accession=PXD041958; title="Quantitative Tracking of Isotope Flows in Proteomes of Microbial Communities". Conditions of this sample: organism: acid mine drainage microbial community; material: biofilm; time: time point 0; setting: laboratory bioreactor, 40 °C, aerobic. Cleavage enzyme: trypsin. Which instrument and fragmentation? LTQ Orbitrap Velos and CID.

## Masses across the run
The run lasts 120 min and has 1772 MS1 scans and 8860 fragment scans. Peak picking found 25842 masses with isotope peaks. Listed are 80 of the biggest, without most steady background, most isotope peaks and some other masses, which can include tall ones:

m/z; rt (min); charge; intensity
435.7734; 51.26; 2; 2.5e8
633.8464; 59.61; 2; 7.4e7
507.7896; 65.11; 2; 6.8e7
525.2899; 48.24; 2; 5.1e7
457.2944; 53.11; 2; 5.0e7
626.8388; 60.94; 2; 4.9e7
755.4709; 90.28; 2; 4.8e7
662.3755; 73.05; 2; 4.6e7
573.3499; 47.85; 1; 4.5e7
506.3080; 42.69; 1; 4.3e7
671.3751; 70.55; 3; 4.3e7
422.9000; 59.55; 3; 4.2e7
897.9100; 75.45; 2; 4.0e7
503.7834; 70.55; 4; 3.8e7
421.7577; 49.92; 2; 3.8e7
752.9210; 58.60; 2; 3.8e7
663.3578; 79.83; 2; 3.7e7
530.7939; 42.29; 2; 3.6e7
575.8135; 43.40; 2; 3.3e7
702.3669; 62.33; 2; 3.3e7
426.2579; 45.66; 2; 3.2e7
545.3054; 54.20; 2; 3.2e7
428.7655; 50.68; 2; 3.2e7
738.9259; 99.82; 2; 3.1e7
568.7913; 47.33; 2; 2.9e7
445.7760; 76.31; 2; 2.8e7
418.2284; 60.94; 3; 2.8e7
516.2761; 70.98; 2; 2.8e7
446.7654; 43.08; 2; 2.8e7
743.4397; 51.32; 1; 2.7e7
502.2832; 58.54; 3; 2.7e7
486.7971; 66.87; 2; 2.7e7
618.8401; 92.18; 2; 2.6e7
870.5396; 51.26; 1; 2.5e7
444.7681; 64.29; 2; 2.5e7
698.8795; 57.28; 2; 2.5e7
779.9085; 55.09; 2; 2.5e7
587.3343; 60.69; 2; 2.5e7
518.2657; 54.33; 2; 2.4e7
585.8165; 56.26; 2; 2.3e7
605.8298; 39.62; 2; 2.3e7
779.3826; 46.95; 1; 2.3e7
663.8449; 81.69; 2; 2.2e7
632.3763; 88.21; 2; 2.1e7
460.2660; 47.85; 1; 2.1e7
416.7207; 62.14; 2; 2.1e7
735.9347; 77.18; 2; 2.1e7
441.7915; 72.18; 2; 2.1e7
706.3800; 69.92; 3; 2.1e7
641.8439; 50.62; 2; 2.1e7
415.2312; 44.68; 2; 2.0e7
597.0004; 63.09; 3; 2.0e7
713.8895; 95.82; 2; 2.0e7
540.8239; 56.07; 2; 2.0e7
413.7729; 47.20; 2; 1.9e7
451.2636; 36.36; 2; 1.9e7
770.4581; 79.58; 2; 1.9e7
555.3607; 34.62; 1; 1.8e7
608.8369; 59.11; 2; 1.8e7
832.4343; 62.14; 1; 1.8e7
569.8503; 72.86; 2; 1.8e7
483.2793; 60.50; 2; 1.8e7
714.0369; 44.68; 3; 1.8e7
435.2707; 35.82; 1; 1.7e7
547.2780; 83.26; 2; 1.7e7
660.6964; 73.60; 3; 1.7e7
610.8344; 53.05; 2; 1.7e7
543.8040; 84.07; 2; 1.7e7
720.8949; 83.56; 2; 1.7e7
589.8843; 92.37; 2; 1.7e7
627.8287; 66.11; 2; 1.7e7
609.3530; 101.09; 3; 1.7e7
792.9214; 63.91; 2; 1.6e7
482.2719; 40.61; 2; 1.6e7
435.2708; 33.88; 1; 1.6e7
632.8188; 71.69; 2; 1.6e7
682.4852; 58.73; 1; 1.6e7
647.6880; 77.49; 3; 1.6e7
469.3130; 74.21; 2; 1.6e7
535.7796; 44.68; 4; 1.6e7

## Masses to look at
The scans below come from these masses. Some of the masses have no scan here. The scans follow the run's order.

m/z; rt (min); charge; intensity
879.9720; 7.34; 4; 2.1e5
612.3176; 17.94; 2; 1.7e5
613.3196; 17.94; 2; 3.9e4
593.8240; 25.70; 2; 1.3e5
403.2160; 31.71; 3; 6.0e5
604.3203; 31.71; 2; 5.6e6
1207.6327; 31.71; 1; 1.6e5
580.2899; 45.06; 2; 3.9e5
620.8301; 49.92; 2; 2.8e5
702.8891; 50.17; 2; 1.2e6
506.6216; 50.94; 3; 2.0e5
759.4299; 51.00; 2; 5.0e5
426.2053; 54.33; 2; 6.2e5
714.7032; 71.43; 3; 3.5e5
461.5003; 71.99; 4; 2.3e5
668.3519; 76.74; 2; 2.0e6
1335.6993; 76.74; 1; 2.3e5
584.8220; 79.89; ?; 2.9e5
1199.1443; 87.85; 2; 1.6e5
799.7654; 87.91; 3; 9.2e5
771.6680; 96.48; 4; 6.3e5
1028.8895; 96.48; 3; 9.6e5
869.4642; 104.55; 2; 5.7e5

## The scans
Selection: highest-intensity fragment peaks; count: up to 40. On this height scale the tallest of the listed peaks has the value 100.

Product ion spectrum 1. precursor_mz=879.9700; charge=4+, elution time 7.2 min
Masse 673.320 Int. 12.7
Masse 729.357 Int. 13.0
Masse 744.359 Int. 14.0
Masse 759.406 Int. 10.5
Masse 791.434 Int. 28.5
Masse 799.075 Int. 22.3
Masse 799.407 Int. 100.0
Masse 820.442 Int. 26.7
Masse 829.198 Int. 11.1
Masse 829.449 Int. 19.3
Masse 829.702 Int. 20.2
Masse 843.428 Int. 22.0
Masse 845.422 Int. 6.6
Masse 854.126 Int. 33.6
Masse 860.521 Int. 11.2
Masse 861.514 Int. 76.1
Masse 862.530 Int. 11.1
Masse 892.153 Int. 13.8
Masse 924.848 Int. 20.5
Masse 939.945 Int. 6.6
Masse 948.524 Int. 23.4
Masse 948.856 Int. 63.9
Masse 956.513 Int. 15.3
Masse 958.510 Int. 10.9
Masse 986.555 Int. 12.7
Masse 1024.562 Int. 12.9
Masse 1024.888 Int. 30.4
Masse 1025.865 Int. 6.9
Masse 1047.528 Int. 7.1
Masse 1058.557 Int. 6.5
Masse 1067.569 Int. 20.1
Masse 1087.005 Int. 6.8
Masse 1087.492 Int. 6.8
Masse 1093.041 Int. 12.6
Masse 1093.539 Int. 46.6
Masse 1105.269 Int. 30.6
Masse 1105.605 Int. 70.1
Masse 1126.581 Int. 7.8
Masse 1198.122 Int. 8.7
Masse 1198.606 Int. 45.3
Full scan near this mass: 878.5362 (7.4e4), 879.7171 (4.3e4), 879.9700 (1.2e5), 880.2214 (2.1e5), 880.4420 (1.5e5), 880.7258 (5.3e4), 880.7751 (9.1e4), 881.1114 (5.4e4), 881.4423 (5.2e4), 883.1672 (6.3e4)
Peptide candidates:
#1 AMLEDIAVLTSGTMIAEDLGLKLENVKLSDLGR as its M+1 isotope, unlikely
#2 AMLEDIAVLTSGTMIAEDLGLKLEN(deam)VKLSDLGR, unlikely
The extra dalton could be deamidation or an isotope peak.
Peak identities (best match): 791.434 y22^3, 820.442 y23^3 +S, 854.126 y24^3 +T, 924.848 y26^3 +VL, 948.524 y27^3 +A, 1024.562 y29^3 +DI, 1067.569 y30^3 +E, 1105.269 y31^3 +L, 829.198 y31^4, 673.320 b6, 744.359 b7 +A, 843.428 b8 +V, 956.513 b9 +L, 1126.581 b11-18, 829.449 y31^4+i, 829.702 y31^4+2i, 948.856 y27^3+i, 1024.888 y29^3+i, 1105.605 y31^3+i

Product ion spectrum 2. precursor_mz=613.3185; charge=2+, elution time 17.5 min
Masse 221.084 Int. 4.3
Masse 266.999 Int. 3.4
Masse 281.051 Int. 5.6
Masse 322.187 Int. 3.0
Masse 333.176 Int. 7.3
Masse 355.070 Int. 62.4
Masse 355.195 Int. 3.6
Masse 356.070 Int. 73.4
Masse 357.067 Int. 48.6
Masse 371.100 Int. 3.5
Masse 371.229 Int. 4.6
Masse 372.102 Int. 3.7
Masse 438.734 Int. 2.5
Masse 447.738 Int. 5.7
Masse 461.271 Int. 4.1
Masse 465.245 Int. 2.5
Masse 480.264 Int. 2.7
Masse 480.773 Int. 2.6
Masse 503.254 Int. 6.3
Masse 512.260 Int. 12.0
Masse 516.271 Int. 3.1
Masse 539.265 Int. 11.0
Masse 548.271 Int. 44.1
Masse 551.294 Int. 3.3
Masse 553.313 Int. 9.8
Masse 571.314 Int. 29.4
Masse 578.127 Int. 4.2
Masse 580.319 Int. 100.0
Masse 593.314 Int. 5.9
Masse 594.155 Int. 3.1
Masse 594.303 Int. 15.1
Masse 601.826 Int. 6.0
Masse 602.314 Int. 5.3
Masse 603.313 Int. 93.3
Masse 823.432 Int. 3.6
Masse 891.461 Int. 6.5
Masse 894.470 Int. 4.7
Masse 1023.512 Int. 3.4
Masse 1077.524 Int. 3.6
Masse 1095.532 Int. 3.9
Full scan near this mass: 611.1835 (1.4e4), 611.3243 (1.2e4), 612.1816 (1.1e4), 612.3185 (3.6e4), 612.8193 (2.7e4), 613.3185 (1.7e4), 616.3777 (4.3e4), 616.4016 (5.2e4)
Peptide candidates:
#1 SIEASM(ox)KKGEK as its M+2 isotope, possible
Peak identities: 333.176 y3 +GEK, 461.271 y4 +K, 823.432 y7 +SM(ox)K, 894.470 y8 +A, 447.738 y8^2, 1023.512 y9 +E, 512.260 y9^2, 891.461 b8, 1077.524 b10 +GE, 539.265 b10^2, 438.734 y8-18^2, 480.264 y9-64^2, 503.254 y9-18^2, 580.319 precursor-64^2, 603.313 precursor-18^2

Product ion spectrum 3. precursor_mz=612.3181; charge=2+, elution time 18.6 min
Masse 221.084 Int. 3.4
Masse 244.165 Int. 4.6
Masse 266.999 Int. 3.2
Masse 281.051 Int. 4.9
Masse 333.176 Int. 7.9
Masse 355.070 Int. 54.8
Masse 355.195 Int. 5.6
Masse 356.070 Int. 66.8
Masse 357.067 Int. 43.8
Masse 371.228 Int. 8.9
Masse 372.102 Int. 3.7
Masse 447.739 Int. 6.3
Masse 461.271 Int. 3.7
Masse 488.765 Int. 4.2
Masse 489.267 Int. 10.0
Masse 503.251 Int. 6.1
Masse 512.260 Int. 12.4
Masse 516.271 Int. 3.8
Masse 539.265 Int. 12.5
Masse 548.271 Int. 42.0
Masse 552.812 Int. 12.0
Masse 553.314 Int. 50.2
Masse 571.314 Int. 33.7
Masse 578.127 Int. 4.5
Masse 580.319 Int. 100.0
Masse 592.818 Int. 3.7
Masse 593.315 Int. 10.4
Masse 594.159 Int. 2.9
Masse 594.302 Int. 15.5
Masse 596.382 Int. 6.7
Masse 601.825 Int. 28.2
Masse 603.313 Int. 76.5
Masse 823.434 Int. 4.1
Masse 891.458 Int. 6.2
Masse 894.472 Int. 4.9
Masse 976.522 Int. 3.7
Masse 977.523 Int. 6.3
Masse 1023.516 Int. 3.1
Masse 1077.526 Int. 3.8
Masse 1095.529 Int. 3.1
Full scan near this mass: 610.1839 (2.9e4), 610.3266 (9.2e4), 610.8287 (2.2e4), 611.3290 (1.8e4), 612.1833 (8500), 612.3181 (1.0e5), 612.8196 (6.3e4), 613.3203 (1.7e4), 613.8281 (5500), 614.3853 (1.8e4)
Peptide candidates:
#1 SIEASM(ox)KKGEK, confident
Peak identities: 333.176 y3 +GEK, 461.271 y4 +K, 823.434 y7 +SM(ox)K, 894.472 y8 +A, 447.739 y8^2, 1023.516 y9 +E, 512.260 y9^2, 891.458 b8, 1077.526 b10 +GE, 539.265 b10^2, 503.251 y9-18^2, 580.319 precursor-64^2, 603.313 precursor-18^2

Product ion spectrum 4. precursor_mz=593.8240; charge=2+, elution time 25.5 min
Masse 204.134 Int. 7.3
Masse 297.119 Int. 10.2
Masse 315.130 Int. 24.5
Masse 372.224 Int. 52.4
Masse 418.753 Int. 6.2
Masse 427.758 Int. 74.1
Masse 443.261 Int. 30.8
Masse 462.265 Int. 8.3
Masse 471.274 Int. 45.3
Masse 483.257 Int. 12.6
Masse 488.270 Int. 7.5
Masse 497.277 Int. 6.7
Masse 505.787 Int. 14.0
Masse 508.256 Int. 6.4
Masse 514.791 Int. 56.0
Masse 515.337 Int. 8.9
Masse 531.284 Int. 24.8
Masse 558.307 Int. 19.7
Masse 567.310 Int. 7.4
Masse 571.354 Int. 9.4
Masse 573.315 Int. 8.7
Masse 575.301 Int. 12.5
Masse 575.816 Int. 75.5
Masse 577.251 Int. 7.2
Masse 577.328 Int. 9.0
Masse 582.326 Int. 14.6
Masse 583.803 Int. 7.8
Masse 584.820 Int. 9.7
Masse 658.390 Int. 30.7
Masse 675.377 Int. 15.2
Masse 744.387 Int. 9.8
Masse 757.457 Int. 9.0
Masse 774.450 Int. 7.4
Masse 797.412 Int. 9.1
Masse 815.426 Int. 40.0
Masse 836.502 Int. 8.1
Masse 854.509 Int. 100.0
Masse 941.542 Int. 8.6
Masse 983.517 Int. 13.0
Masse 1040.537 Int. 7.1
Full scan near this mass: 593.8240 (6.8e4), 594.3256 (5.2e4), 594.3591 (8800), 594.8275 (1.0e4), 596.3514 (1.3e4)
Peptide candidates:
#1 ASSSPVSKAPAGK, confident
Peak identities: 204.134 y2 +GK, 372.224 y4 +PA, 443.261 y5 +A, 571.354 y6 +K, 658.390 y7 +S, 757.457 y8 +V, 854.509 y9 +P, 427.758 y9^2, 941.542 y10 +S, 471.274 y10^2, 514.791 y11^2 +S, 558.307 y12^2 +S, 744.387 b8, 815.426 b9 +A, 983.517 b11 +PA, 1040.537 b12 +G, 836.502 y9-18, 418.753 y9-18^2, 462.265 y10-18^2, 505.787 y11-18^2, 315.130 b4-18, 797.412 b9-18, 483.257 b11-18^2, 584.820 precursor-18^2

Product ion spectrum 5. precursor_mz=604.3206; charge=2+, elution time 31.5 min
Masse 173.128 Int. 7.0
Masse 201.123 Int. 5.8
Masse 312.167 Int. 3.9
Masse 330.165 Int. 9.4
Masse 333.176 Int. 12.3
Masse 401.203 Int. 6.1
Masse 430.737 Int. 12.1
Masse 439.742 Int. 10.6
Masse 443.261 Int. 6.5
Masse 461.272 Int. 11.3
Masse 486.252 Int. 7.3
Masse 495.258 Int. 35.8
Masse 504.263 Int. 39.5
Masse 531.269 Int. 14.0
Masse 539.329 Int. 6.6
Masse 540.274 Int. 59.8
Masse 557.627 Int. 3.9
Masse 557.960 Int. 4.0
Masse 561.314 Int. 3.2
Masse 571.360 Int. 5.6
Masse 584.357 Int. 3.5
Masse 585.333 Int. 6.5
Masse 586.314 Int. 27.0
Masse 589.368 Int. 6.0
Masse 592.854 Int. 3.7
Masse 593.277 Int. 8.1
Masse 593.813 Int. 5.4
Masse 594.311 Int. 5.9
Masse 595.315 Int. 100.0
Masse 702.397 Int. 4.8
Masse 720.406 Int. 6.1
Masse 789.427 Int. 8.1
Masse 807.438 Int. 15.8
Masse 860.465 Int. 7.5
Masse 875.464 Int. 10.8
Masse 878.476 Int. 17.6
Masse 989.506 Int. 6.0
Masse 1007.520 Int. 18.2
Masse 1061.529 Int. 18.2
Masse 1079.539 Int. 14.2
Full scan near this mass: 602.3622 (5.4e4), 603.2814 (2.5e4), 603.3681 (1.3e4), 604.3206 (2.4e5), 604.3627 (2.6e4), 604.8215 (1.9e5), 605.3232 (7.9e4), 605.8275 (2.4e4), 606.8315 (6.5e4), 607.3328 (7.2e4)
Relative to scan 3, this peptide measures about 15.99 Da lighter. Shared peaks include scan 3's y3 and y4. Moved by the same mass, divided by the ion's charge: scan 3's b8 to 875.464, b10 to 1061.529, b10^2 to 531.269, y7 to 807.438, y8 to 878.476.
Peptide candidates:
#1 SIEASMKKGEK, confident
Peak identities: 333.176 y3 +GEK, 461.272 y4 +K, 589.368 y5 +K, 720.406 y6 +M, 807.438 y7 +S, 878.476 y8 +A, 439.742 y8^2, 1007.520 y9 +E, 504.263 y9^2, 201.123 b2 +SI, 330.165 b3 +E, 401.203 b4 +A, 875.464 b8, 1061.529 b10 +GE, 531.269 b10^2, 443.261 y4-18, 571.360 y5-18, 702.397 y6-18, 789.427 y7-18, 860.465 y8-18, 430.737 y8-18^2, 989.506 y9-18, 495.258 y9-18^2, 173.128 a2, 595.315 precursor-18^2

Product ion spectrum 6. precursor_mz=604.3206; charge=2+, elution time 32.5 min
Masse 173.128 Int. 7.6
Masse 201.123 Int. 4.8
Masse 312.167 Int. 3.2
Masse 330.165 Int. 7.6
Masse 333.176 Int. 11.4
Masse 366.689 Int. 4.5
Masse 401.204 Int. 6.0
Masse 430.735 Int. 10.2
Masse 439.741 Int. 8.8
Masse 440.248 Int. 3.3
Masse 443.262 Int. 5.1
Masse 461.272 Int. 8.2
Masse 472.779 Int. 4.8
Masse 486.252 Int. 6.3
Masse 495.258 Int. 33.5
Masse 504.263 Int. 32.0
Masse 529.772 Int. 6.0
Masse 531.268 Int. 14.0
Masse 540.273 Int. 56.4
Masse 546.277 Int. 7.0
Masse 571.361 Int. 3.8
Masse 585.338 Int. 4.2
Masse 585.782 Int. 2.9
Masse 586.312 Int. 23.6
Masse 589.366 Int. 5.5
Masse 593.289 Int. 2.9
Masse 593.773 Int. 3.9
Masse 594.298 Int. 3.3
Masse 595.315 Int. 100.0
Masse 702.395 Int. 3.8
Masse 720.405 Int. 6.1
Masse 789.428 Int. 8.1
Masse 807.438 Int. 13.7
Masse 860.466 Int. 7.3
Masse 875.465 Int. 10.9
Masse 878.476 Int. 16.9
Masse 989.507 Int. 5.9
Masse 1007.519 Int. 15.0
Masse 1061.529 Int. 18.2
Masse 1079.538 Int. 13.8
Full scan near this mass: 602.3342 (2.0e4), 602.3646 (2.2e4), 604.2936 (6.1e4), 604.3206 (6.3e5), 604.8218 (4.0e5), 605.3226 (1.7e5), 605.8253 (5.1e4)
Same precursor as scan 5. Recurring here: scan 5's y4, y5, y6, y7, y8, y8^2, y9 and y9^2.
Peptide candidates:
#1 SIEASMKKGEK, confident
Peak identities: 333.176 y3 +GEK, 461.272 y4 +K, 589.366 y5 +K, 720.405 y6 +M, 807.438 y7 +S, 878.476 y8 +A, 439.741 y8^2, 1007.519 y9 +E, 504.263 y9^2, 201.123 b2 +SI, 330.165 b3 +E, 401.204 b4 +A, 875.465 b8, 1061.529 b10 +GE, 531.268 b10^2, 443.262 y4-18, 571.361 y5-18, 702.395 y6-18, 789.428 y7-18, 860.466 y8-18, 430.735 y8-18^2, 989.507 y9-18, 495.258 y9-18^2, 173.128 a2, 595.315 precursor-18^2

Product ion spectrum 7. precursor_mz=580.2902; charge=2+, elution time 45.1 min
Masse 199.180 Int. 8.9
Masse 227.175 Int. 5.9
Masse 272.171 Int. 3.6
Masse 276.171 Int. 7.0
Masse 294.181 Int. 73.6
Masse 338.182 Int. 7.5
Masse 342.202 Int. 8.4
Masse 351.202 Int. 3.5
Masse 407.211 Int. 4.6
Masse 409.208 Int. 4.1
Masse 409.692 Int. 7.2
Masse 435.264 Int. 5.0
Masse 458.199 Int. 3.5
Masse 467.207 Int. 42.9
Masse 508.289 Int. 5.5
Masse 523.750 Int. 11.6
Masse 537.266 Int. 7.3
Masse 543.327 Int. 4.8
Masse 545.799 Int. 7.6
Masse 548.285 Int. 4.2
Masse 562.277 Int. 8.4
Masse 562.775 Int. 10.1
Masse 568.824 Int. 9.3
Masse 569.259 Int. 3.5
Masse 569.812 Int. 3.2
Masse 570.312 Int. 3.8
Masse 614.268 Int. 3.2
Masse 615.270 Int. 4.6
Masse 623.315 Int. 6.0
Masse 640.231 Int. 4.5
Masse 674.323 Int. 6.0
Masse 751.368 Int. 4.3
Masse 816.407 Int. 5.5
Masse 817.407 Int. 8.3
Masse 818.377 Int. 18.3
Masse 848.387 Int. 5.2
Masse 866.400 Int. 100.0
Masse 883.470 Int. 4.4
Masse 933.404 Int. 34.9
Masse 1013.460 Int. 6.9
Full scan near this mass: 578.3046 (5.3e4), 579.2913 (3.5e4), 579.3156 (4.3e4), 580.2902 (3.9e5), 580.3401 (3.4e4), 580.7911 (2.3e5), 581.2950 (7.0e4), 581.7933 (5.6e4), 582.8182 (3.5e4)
Peptide candidates:
#1 LLDGSHQDFK, confident
Peak identities: 294.181 y2 +FK, 409.208 y3 +D, 537.266 y4 +Q, 674.323 y5 +H, 818.377 y7 +GS, 409.692 y7^2, 933.404 y8 +D, 467.207 y8^2, 523.750 y9^2 +L, 227.175 b2 +LL, 342.202 b3 +D, 623.315 b6 +GSH, 751.368 b7 +Q, 866.400 b8 +D, 1013.460 b9 +F, 276.171 y2-18, 458.199 y8-18^2, 848.387 b8-18, 199.180 a2

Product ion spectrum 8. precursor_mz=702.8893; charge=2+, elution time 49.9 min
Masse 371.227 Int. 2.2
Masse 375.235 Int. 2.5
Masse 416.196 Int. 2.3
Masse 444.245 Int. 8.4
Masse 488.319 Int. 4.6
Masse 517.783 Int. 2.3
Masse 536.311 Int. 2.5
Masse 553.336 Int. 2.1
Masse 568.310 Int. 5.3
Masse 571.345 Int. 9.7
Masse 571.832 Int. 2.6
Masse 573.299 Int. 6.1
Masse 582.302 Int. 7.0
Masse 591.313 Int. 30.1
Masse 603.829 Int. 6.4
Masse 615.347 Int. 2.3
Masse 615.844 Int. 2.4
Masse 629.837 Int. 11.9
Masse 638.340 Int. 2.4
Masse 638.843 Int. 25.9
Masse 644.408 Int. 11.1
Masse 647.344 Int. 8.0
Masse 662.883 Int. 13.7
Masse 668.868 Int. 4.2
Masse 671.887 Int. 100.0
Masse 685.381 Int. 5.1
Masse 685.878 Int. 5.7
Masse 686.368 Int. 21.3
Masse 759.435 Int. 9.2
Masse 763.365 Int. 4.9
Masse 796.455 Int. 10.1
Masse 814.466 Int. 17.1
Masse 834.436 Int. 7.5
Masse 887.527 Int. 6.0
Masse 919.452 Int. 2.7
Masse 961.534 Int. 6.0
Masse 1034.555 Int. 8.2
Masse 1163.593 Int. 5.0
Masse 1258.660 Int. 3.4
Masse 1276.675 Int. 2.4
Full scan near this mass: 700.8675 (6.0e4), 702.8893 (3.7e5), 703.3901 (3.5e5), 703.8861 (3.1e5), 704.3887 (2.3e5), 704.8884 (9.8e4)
Peptide candidates:
#1 KIESIKDFPAEK, confident
Peak identities: 444.245 y4, 591.313 y5 +F, 834.436 y7 +KD, 1034.555 y9 +SI, 517.783 y9^2, 1163.593 y10 +E, 582.302 y10^2, 1276.675 y11 +I, 638.843 y11^2, 371.227 b3 +KIE, 571.345 b5 +SI, 814.466 b7 +KD, 961.534 b8 +F, 1258.660 b11 +PAE, 629.837 b11^2, 573.299 y5-18, 553.336 b5-18, 796.455 b7-18

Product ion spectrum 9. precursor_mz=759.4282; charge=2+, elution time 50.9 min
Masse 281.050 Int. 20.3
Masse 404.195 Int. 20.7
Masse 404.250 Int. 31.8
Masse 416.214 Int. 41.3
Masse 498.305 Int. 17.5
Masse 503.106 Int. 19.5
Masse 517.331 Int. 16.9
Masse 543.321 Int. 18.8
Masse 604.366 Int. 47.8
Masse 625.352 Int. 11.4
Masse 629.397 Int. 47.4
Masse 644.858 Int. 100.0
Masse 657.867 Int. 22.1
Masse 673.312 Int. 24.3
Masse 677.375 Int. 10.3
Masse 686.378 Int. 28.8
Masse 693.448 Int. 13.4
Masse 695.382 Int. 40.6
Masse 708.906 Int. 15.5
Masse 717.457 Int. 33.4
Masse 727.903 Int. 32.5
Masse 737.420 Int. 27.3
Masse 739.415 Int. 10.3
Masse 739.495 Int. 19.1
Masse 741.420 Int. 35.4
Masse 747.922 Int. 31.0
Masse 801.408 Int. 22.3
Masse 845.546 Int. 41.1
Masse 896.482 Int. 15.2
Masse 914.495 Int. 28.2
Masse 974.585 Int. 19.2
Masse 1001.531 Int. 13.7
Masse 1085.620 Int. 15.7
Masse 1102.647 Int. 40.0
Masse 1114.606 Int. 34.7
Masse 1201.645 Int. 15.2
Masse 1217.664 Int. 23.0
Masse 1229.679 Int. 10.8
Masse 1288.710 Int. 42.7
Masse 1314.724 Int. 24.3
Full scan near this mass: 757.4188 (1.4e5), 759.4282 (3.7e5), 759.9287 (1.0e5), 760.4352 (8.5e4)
Peptide candidates:
#1 TKADQEKLSLSLGK, confident
Peak identities: 404.250 y4, 517.331 y5 +L, 604.366 y6 +S, 717.457 y7 +L, 845.546 y8 +K, 974.585 y9 +E, 1102.647 y10 +Q, 1217.664 y11 +D, 1288.710 y12 +A, 644.858 y12^2, 708.906 y13^2 +K, 416.214 b4, 673.312 b6 +QE, 801.408 b7 +K, 914.495 b8 +L, 1001.531 b9 +S, 1114.606 b10 +L, 1201.645 b11 +S, 1314.724 b12 +L, 657.867 b12^2, 686.378 b13^2 +G, 1085.620 y10-17, 896.482 b8-18, 677.375 b13-18^2

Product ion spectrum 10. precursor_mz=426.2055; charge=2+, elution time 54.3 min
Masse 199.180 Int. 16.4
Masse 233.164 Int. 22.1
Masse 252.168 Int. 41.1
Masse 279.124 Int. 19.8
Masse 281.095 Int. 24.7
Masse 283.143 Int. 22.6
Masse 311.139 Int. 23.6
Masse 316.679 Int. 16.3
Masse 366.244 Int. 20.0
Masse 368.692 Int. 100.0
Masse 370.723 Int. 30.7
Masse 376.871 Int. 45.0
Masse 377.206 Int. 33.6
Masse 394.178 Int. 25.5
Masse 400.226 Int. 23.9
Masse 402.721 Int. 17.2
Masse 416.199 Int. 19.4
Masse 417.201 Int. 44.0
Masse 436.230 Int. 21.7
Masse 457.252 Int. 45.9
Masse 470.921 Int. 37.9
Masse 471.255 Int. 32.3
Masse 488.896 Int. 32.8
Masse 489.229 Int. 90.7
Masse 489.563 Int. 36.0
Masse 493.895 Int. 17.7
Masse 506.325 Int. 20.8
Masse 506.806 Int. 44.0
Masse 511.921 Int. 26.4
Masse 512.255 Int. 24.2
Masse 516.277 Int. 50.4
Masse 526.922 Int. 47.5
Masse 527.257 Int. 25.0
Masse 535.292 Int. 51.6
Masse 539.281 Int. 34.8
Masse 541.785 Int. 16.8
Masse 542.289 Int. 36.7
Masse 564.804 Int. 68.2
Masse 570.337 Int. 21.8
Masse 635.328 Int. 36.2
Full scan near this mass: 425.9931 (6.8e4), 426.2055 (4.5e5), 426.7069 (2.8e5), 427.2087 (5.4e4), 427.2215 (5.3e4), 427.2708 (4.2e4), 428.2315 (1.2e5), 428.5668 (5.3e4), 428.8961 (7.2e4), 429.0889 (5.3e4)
Peptide candidates:
#1 DTGHFFK, unlikely
Peak identities: 635.328 y5, 368.692 y6^2 +T, 417.201 precursor-18^2

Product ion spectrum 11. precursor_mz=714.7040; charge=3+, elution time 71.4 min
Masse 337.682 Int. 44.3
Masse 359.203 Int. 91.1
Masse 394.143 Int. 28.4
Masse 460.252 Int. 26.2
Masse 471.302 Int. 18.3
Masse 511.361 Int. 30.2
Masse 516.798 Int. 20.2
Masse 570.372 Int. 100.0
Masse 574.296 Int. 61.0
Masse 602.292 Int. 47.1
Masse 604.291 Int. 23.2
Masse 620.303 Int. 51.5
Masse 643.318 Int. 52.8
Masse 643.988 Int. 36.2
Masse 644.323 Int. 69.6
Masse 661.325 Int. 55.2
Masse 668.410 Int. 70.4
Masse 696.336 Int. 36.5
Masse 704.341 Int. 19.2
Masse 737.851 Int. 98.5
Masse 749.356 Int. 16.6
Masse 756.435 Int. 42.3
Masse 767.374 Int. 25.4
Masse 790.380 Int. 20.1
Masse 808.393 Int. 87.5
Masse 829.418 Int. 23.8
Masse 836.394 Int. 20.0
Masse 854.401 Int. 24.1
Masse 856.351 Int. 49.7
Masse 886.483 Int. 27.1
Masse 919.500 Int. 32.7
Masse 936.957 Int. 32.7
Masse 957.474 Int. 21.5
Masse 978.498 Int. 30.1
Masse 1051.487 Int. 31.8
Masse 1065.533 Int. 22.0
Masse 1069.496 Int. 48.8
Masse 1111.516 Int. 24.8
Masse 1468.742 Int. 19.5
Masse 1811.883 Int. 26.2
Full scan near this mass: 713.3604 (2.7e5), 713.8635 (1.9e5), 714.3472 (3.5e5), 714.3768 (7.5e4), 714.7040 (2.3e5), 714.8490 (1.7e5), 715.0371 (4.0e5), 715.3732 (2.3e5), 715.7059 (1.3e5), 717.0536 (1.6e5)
Peptide candidates:
#1 LRVAIDSMPQELDEVDRR, probable
Peak identities: 337.682 y5^2, 737.851 y12^2, 936.957 y16^2, 668.410 b6, 886.483 b8 +SM, 1468.742 b13, 1811.883 b16 +EVD, 620.303 y10-17^2

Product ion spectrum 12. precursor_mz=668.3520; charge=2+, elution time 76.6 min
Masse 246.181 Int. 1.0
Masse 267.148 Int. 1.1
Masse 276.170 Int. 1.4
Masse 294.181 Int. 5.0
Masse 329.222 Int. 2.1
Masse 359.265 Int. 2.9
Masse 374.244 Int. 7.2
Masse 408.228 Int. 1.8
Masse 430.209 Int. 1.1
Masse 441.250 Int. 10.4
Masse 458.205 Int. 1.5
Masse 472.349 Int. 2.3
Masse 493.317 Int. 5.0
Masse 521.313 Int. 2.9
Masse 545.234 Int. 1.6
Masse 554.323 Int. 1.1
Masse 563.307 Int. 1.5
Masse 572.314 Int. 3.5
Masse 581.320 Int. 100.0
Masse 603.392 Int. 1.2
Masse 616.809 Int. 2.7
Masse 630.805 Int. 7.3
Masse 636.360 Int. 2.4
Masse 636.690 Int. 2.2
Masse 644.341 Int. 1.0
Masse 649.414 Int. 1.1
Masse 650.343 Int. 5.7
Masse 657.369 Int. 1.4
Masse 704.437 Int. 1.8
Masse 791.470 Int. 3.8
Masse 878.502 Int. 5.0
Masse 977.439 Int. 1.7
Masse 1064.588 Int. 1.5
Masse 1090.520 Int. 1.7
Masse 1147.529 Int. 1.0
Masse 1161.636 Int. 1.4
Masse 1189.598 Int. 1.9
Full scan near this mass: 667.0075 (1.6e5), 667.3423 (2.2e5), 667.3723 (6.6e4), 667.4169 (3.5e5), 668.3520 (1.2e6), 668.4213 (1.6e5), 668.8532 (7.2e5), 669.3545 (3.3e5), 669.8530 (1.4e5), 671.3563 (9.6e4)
Peptide candidates:
#1 SSPWSSTMIIVK, confident
Peak identities: 246.181 y2 +VK, 359.265 y3 +I, 472.349 y4 +I, 603.392 y5 +M, 704.437 y6 +T, 791.470 y7 +S, 878.502 y8 +S, 1064.588 y9 +W, 1161.636 y10 +P, 581.320 y10^2, 458.205 b4, 545.234 b5 +S, 977.439 b9, 1090.520 b10 +I, 1189.598 b11 +V, 572.314 y10-18^2, 430.209 a4

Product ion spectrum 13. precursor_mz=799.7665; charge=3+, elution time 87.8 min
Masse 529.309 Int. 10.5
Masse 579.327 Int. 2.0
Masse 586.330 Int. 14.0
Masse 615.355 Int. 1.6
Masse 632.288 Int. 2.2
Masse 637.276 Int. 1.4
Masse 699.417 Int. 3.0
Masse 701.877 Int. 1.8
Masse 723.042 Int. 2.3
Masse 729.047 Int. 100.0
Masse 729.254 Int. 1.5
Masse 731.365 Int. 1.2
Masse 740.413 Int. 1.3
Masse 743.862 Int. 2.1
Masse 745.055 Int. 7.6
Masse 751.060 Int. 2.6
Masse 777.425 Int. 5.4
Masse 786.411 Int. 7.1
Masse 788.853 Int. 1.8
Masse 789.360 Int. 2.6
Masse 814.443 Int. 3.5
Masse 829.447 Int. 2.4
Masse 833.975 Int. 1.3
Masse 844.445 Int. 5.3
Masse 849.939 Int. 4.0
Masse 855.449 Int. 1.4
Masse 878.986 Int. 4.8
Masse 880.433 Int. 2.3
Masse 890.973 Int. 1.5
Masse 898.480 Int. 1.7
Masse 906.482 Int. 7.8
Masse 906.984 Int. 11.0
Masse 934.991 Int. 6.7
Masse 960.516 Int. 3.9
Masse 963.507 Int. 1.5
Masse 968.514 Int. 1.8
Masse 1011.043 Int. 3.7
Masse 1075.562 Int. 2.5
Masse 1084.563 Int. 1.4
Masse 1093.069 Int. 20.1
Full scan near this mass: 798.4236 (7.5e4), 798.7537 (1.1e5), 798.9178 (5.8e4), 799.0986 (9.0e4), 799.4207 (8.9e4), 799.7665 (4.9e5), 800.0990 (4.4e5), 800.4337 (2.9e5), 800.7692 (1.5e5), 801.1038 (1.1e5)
Peptide candidates:
#1 IVPYQ(deam)EIPKGWTGLDIGPASVR, probable
Peak identities: 529.309 y5, 586.330 y6 +G, 699.417 y7 +I, 814.443 y8 +D, 777.425 y15^2, 898.480 y17^2 +EI, 1093.069 y20^2 +PYQ(deam), 729.047 y20^3, 731.365 b6, 844.445 b7 +I, 849.939 b15^2, 906.482 b16^2 +I, 934.991 b17^2 +G, 1084.563 y20-17^2, 632.288 PYQ(deam)EI internal, 906.984 b16^2+i

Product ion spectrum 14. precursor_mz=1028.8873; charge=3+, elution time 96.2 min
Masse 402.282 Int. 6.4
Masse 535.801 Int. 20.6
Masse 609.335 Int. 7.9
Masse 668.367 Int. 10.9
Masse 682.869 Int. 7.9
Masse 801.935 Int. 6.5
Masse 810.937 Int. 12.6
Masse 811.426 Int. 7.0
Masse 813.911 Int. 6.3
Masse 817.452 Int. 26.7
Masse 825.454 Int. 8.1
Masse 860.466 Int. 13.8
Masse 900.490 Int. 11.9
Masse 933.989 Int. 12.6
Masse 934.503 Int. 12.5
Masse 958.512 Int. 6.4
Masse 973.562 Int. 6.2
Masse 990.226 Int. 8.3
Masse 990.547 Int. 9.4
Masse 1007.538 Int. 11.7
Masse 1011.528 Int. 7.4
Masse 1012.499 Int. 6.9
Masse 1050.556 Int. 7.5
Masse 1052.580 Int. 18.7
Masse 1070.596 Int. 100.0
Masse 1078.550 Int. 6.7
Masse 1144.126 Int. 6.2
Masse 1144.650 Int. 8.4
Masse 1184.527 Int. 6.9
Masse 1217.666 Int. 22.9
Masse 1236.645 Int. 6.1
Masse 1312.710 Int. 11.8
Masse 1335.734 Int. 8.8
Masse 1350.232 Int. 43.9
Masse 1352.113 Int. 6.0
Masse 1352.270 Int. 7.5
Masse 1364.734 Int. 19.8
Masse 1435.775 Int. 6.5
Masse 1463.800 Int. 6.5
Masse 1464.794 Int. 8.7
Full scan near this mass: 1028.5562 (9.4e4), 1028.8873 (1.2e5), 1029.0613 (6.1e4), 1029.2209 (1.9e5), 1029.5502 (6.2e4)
Peptide candidates:
#1 DVAVPLSDRVPGLDSVVFFPGVGSVGDKVR as its M+1 isotope, probable
Peak identities: 402.282 y3 +KVR, 817.452 y8, 1070.596 y11 +PGV, 535.801 y11^2, 1217.666 y12 +F, 609.335 y12^2, 1364.734 y13 +F, 682.869 y13^2, 1463.800 y14 +V, 825.454 y16^2 +SV, 1144.126 y22^2, 1350.232 y26^2, 1052.580 b10, 810.937 b16^2, 860.466 b17^2 +V, 1007.538 b19^2 +FF, 1236.645 y24-17^2, 801.935 b16-18^2, 1464.794 y14+i

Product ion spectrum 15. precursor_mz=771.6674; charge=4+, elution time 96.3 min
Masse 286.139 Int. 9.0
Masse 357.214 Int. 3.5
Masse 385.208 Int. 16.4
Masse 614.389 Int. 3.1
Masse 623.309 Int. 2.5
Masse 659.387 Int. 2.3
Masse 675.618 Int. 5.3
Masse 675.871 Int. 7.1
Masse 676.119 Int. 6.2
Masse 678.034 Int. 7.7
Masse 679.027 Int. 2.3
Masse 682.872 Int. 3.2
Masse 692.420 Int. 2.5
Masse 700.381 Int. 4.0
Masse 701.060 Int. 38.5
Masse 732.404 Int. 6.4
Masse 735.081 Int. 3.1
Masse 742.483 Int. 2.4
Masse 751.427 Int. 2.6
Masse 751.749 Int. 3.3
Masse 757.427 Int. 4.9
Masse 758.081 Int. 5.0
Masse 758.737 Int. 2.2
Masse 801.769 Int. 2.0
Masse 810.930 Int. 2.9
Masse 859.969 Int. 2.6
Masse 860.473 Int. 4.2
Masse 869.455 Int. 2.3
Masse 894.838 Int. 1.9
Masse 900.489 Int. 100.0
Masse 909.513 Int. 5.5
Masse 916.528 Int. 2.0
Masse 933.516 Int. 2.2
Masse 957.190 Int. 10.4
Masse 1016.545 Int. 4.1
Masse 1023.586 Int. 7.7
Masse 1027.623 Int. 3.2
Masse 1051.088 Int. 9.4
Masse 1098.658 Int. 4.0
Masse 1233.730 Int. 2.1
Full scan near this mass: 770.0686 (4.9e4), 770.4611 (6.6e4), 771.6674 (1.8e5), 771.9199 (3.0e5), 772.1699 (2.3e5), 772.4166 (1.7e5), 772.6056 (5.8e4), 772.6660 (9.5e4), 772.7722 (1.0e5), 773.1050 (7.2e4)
Peptide candidates:
#1 DVAVPLSDRVPGLDSVVFFPGVGSVGDKVR, possible
Peak identities: 916.528 y9, 682.872 y13^2, 732.404 y14^2 +V, 1016.545 y20^2, 678.034 y20^3, 900.489 y26^3, 933.516 y27^3 +V, 700.381 y27^4, 957.190 y28^3 +A, 286.139 b3 +DVA, 385.208 b4 +V, 810.930 b16^2, 860.473 b17^2 +V, 357.214 a4

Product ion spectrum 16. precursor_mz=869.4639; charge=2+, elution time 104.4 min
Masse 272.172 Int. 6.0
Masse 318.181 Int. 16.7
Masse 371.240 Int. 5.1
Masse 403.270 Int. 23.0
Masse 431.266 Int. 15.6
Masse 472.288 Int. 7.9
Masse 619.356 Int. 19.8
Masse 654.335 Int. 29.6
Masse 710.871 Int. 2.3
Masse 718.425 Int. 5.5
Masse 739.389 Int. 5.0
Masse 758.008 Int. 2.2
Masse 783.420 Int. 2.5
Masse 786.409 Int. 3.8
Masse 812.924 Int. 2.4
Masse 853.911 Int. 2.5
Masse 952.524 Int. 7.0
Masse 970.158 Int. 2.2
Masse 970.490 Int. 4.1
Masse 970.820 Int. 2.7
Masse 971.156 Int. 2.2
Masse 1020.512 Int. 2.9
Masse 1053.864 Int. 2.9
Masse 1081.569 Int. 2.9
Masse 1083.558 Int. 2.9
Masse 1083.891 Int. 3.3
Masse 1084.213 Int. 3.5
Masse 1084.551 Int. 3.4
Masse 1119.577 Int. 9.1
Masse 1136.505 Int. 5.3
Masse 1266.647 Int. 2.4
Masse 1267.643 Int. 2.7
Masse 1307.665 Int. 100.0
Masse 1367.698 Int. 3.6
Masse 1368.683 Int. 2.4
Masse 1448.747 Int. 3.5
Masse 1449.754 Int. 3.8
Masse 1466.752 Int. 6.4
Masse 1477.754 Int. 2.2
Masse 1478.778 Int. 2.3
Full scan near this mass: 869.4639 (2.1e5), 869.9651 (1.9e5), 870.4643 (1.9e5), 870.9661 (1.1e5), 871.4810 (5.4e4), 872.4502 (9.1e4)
Peptide candidates:
#1 LFGLPEESFVFTVPR, confident
Peak identities: 272.172 y2 +PR, 371.240 y3 +V, 472.288 y4 +T, 619.356 y5 +F, 718.425 y6 +V, 952.524 y8 +SF, 1081.569 y9 +E, 1307.665 y11 +PE, 654.335 y11^2, 710.871 y12^2 +L, 739.389 y13^2 +G, 812.924 y14^2 +F, 318.181 b3 +LFG, 431.266 b4 +L, 786.409 b7 +PEE, 1020.512 b9 +SF, 1119.577 b10 +V, 1266.647 b11 +F, 1367.698 b12 +T, 1466.752 b13 +V, 1448.747 b13-18, 403.270 a4, 1267.643 b11+i, 1449.754 b13-18+i

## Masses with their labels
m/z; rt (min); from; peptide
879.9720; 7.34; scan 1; AMLEDIAVLTSGTMIAEDLGLKLENVKLSDLGR as its M+1 isotope (only a guess)
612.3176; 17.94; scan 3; SIEASM(ox)KKGEK
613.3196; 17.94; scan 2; SIEASM(ox)KKGEK as its M+2 isotope (uncertain)
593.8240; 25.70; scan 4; ASSSPVSKAPAGK
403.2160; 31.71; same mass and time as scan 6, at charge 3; SIEASMKKGEK
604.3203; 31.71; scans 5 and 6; SIEASMKKGEK
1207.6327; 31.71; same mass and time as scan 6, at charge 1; SIEASMKKGEK
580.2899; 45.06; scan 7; LLDGSHQDFK
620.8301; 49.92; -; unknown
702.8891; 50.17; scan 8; KIESIKDFPAEK
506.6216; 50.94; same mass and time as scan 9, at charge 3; TKADQEKLSLSLGK
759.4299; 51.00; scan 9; TKADQEKLSLSLGK
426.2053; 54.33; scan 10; DTGHFFK (only a guess)
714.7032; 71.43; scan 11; LRVAIDSMPQELDEVDRR
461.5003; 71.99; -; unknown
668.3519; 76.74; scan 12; SSPWSSTMIIVK
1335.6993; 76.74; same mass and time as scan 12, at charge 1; SSPWSSTMIIVK
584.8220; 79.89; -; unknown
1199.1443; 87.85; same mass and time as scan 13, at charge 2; IVPYQ(deam)EIPKGWTGLDIGPASVR
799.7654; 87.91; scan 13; IVPYQ(deam)EIPKGWTGLDIGPASVR
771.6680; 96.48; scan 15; DVAVPLSDRVPGLDSVVFFPGVGSVGDKVR (uncertain)
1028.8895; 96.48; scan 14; DVAVPLSDRVPGLDSVVFFPGVGSVGDKVR as its M+1 isotope
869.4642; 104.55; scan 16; LFGLPEESFVFTVPR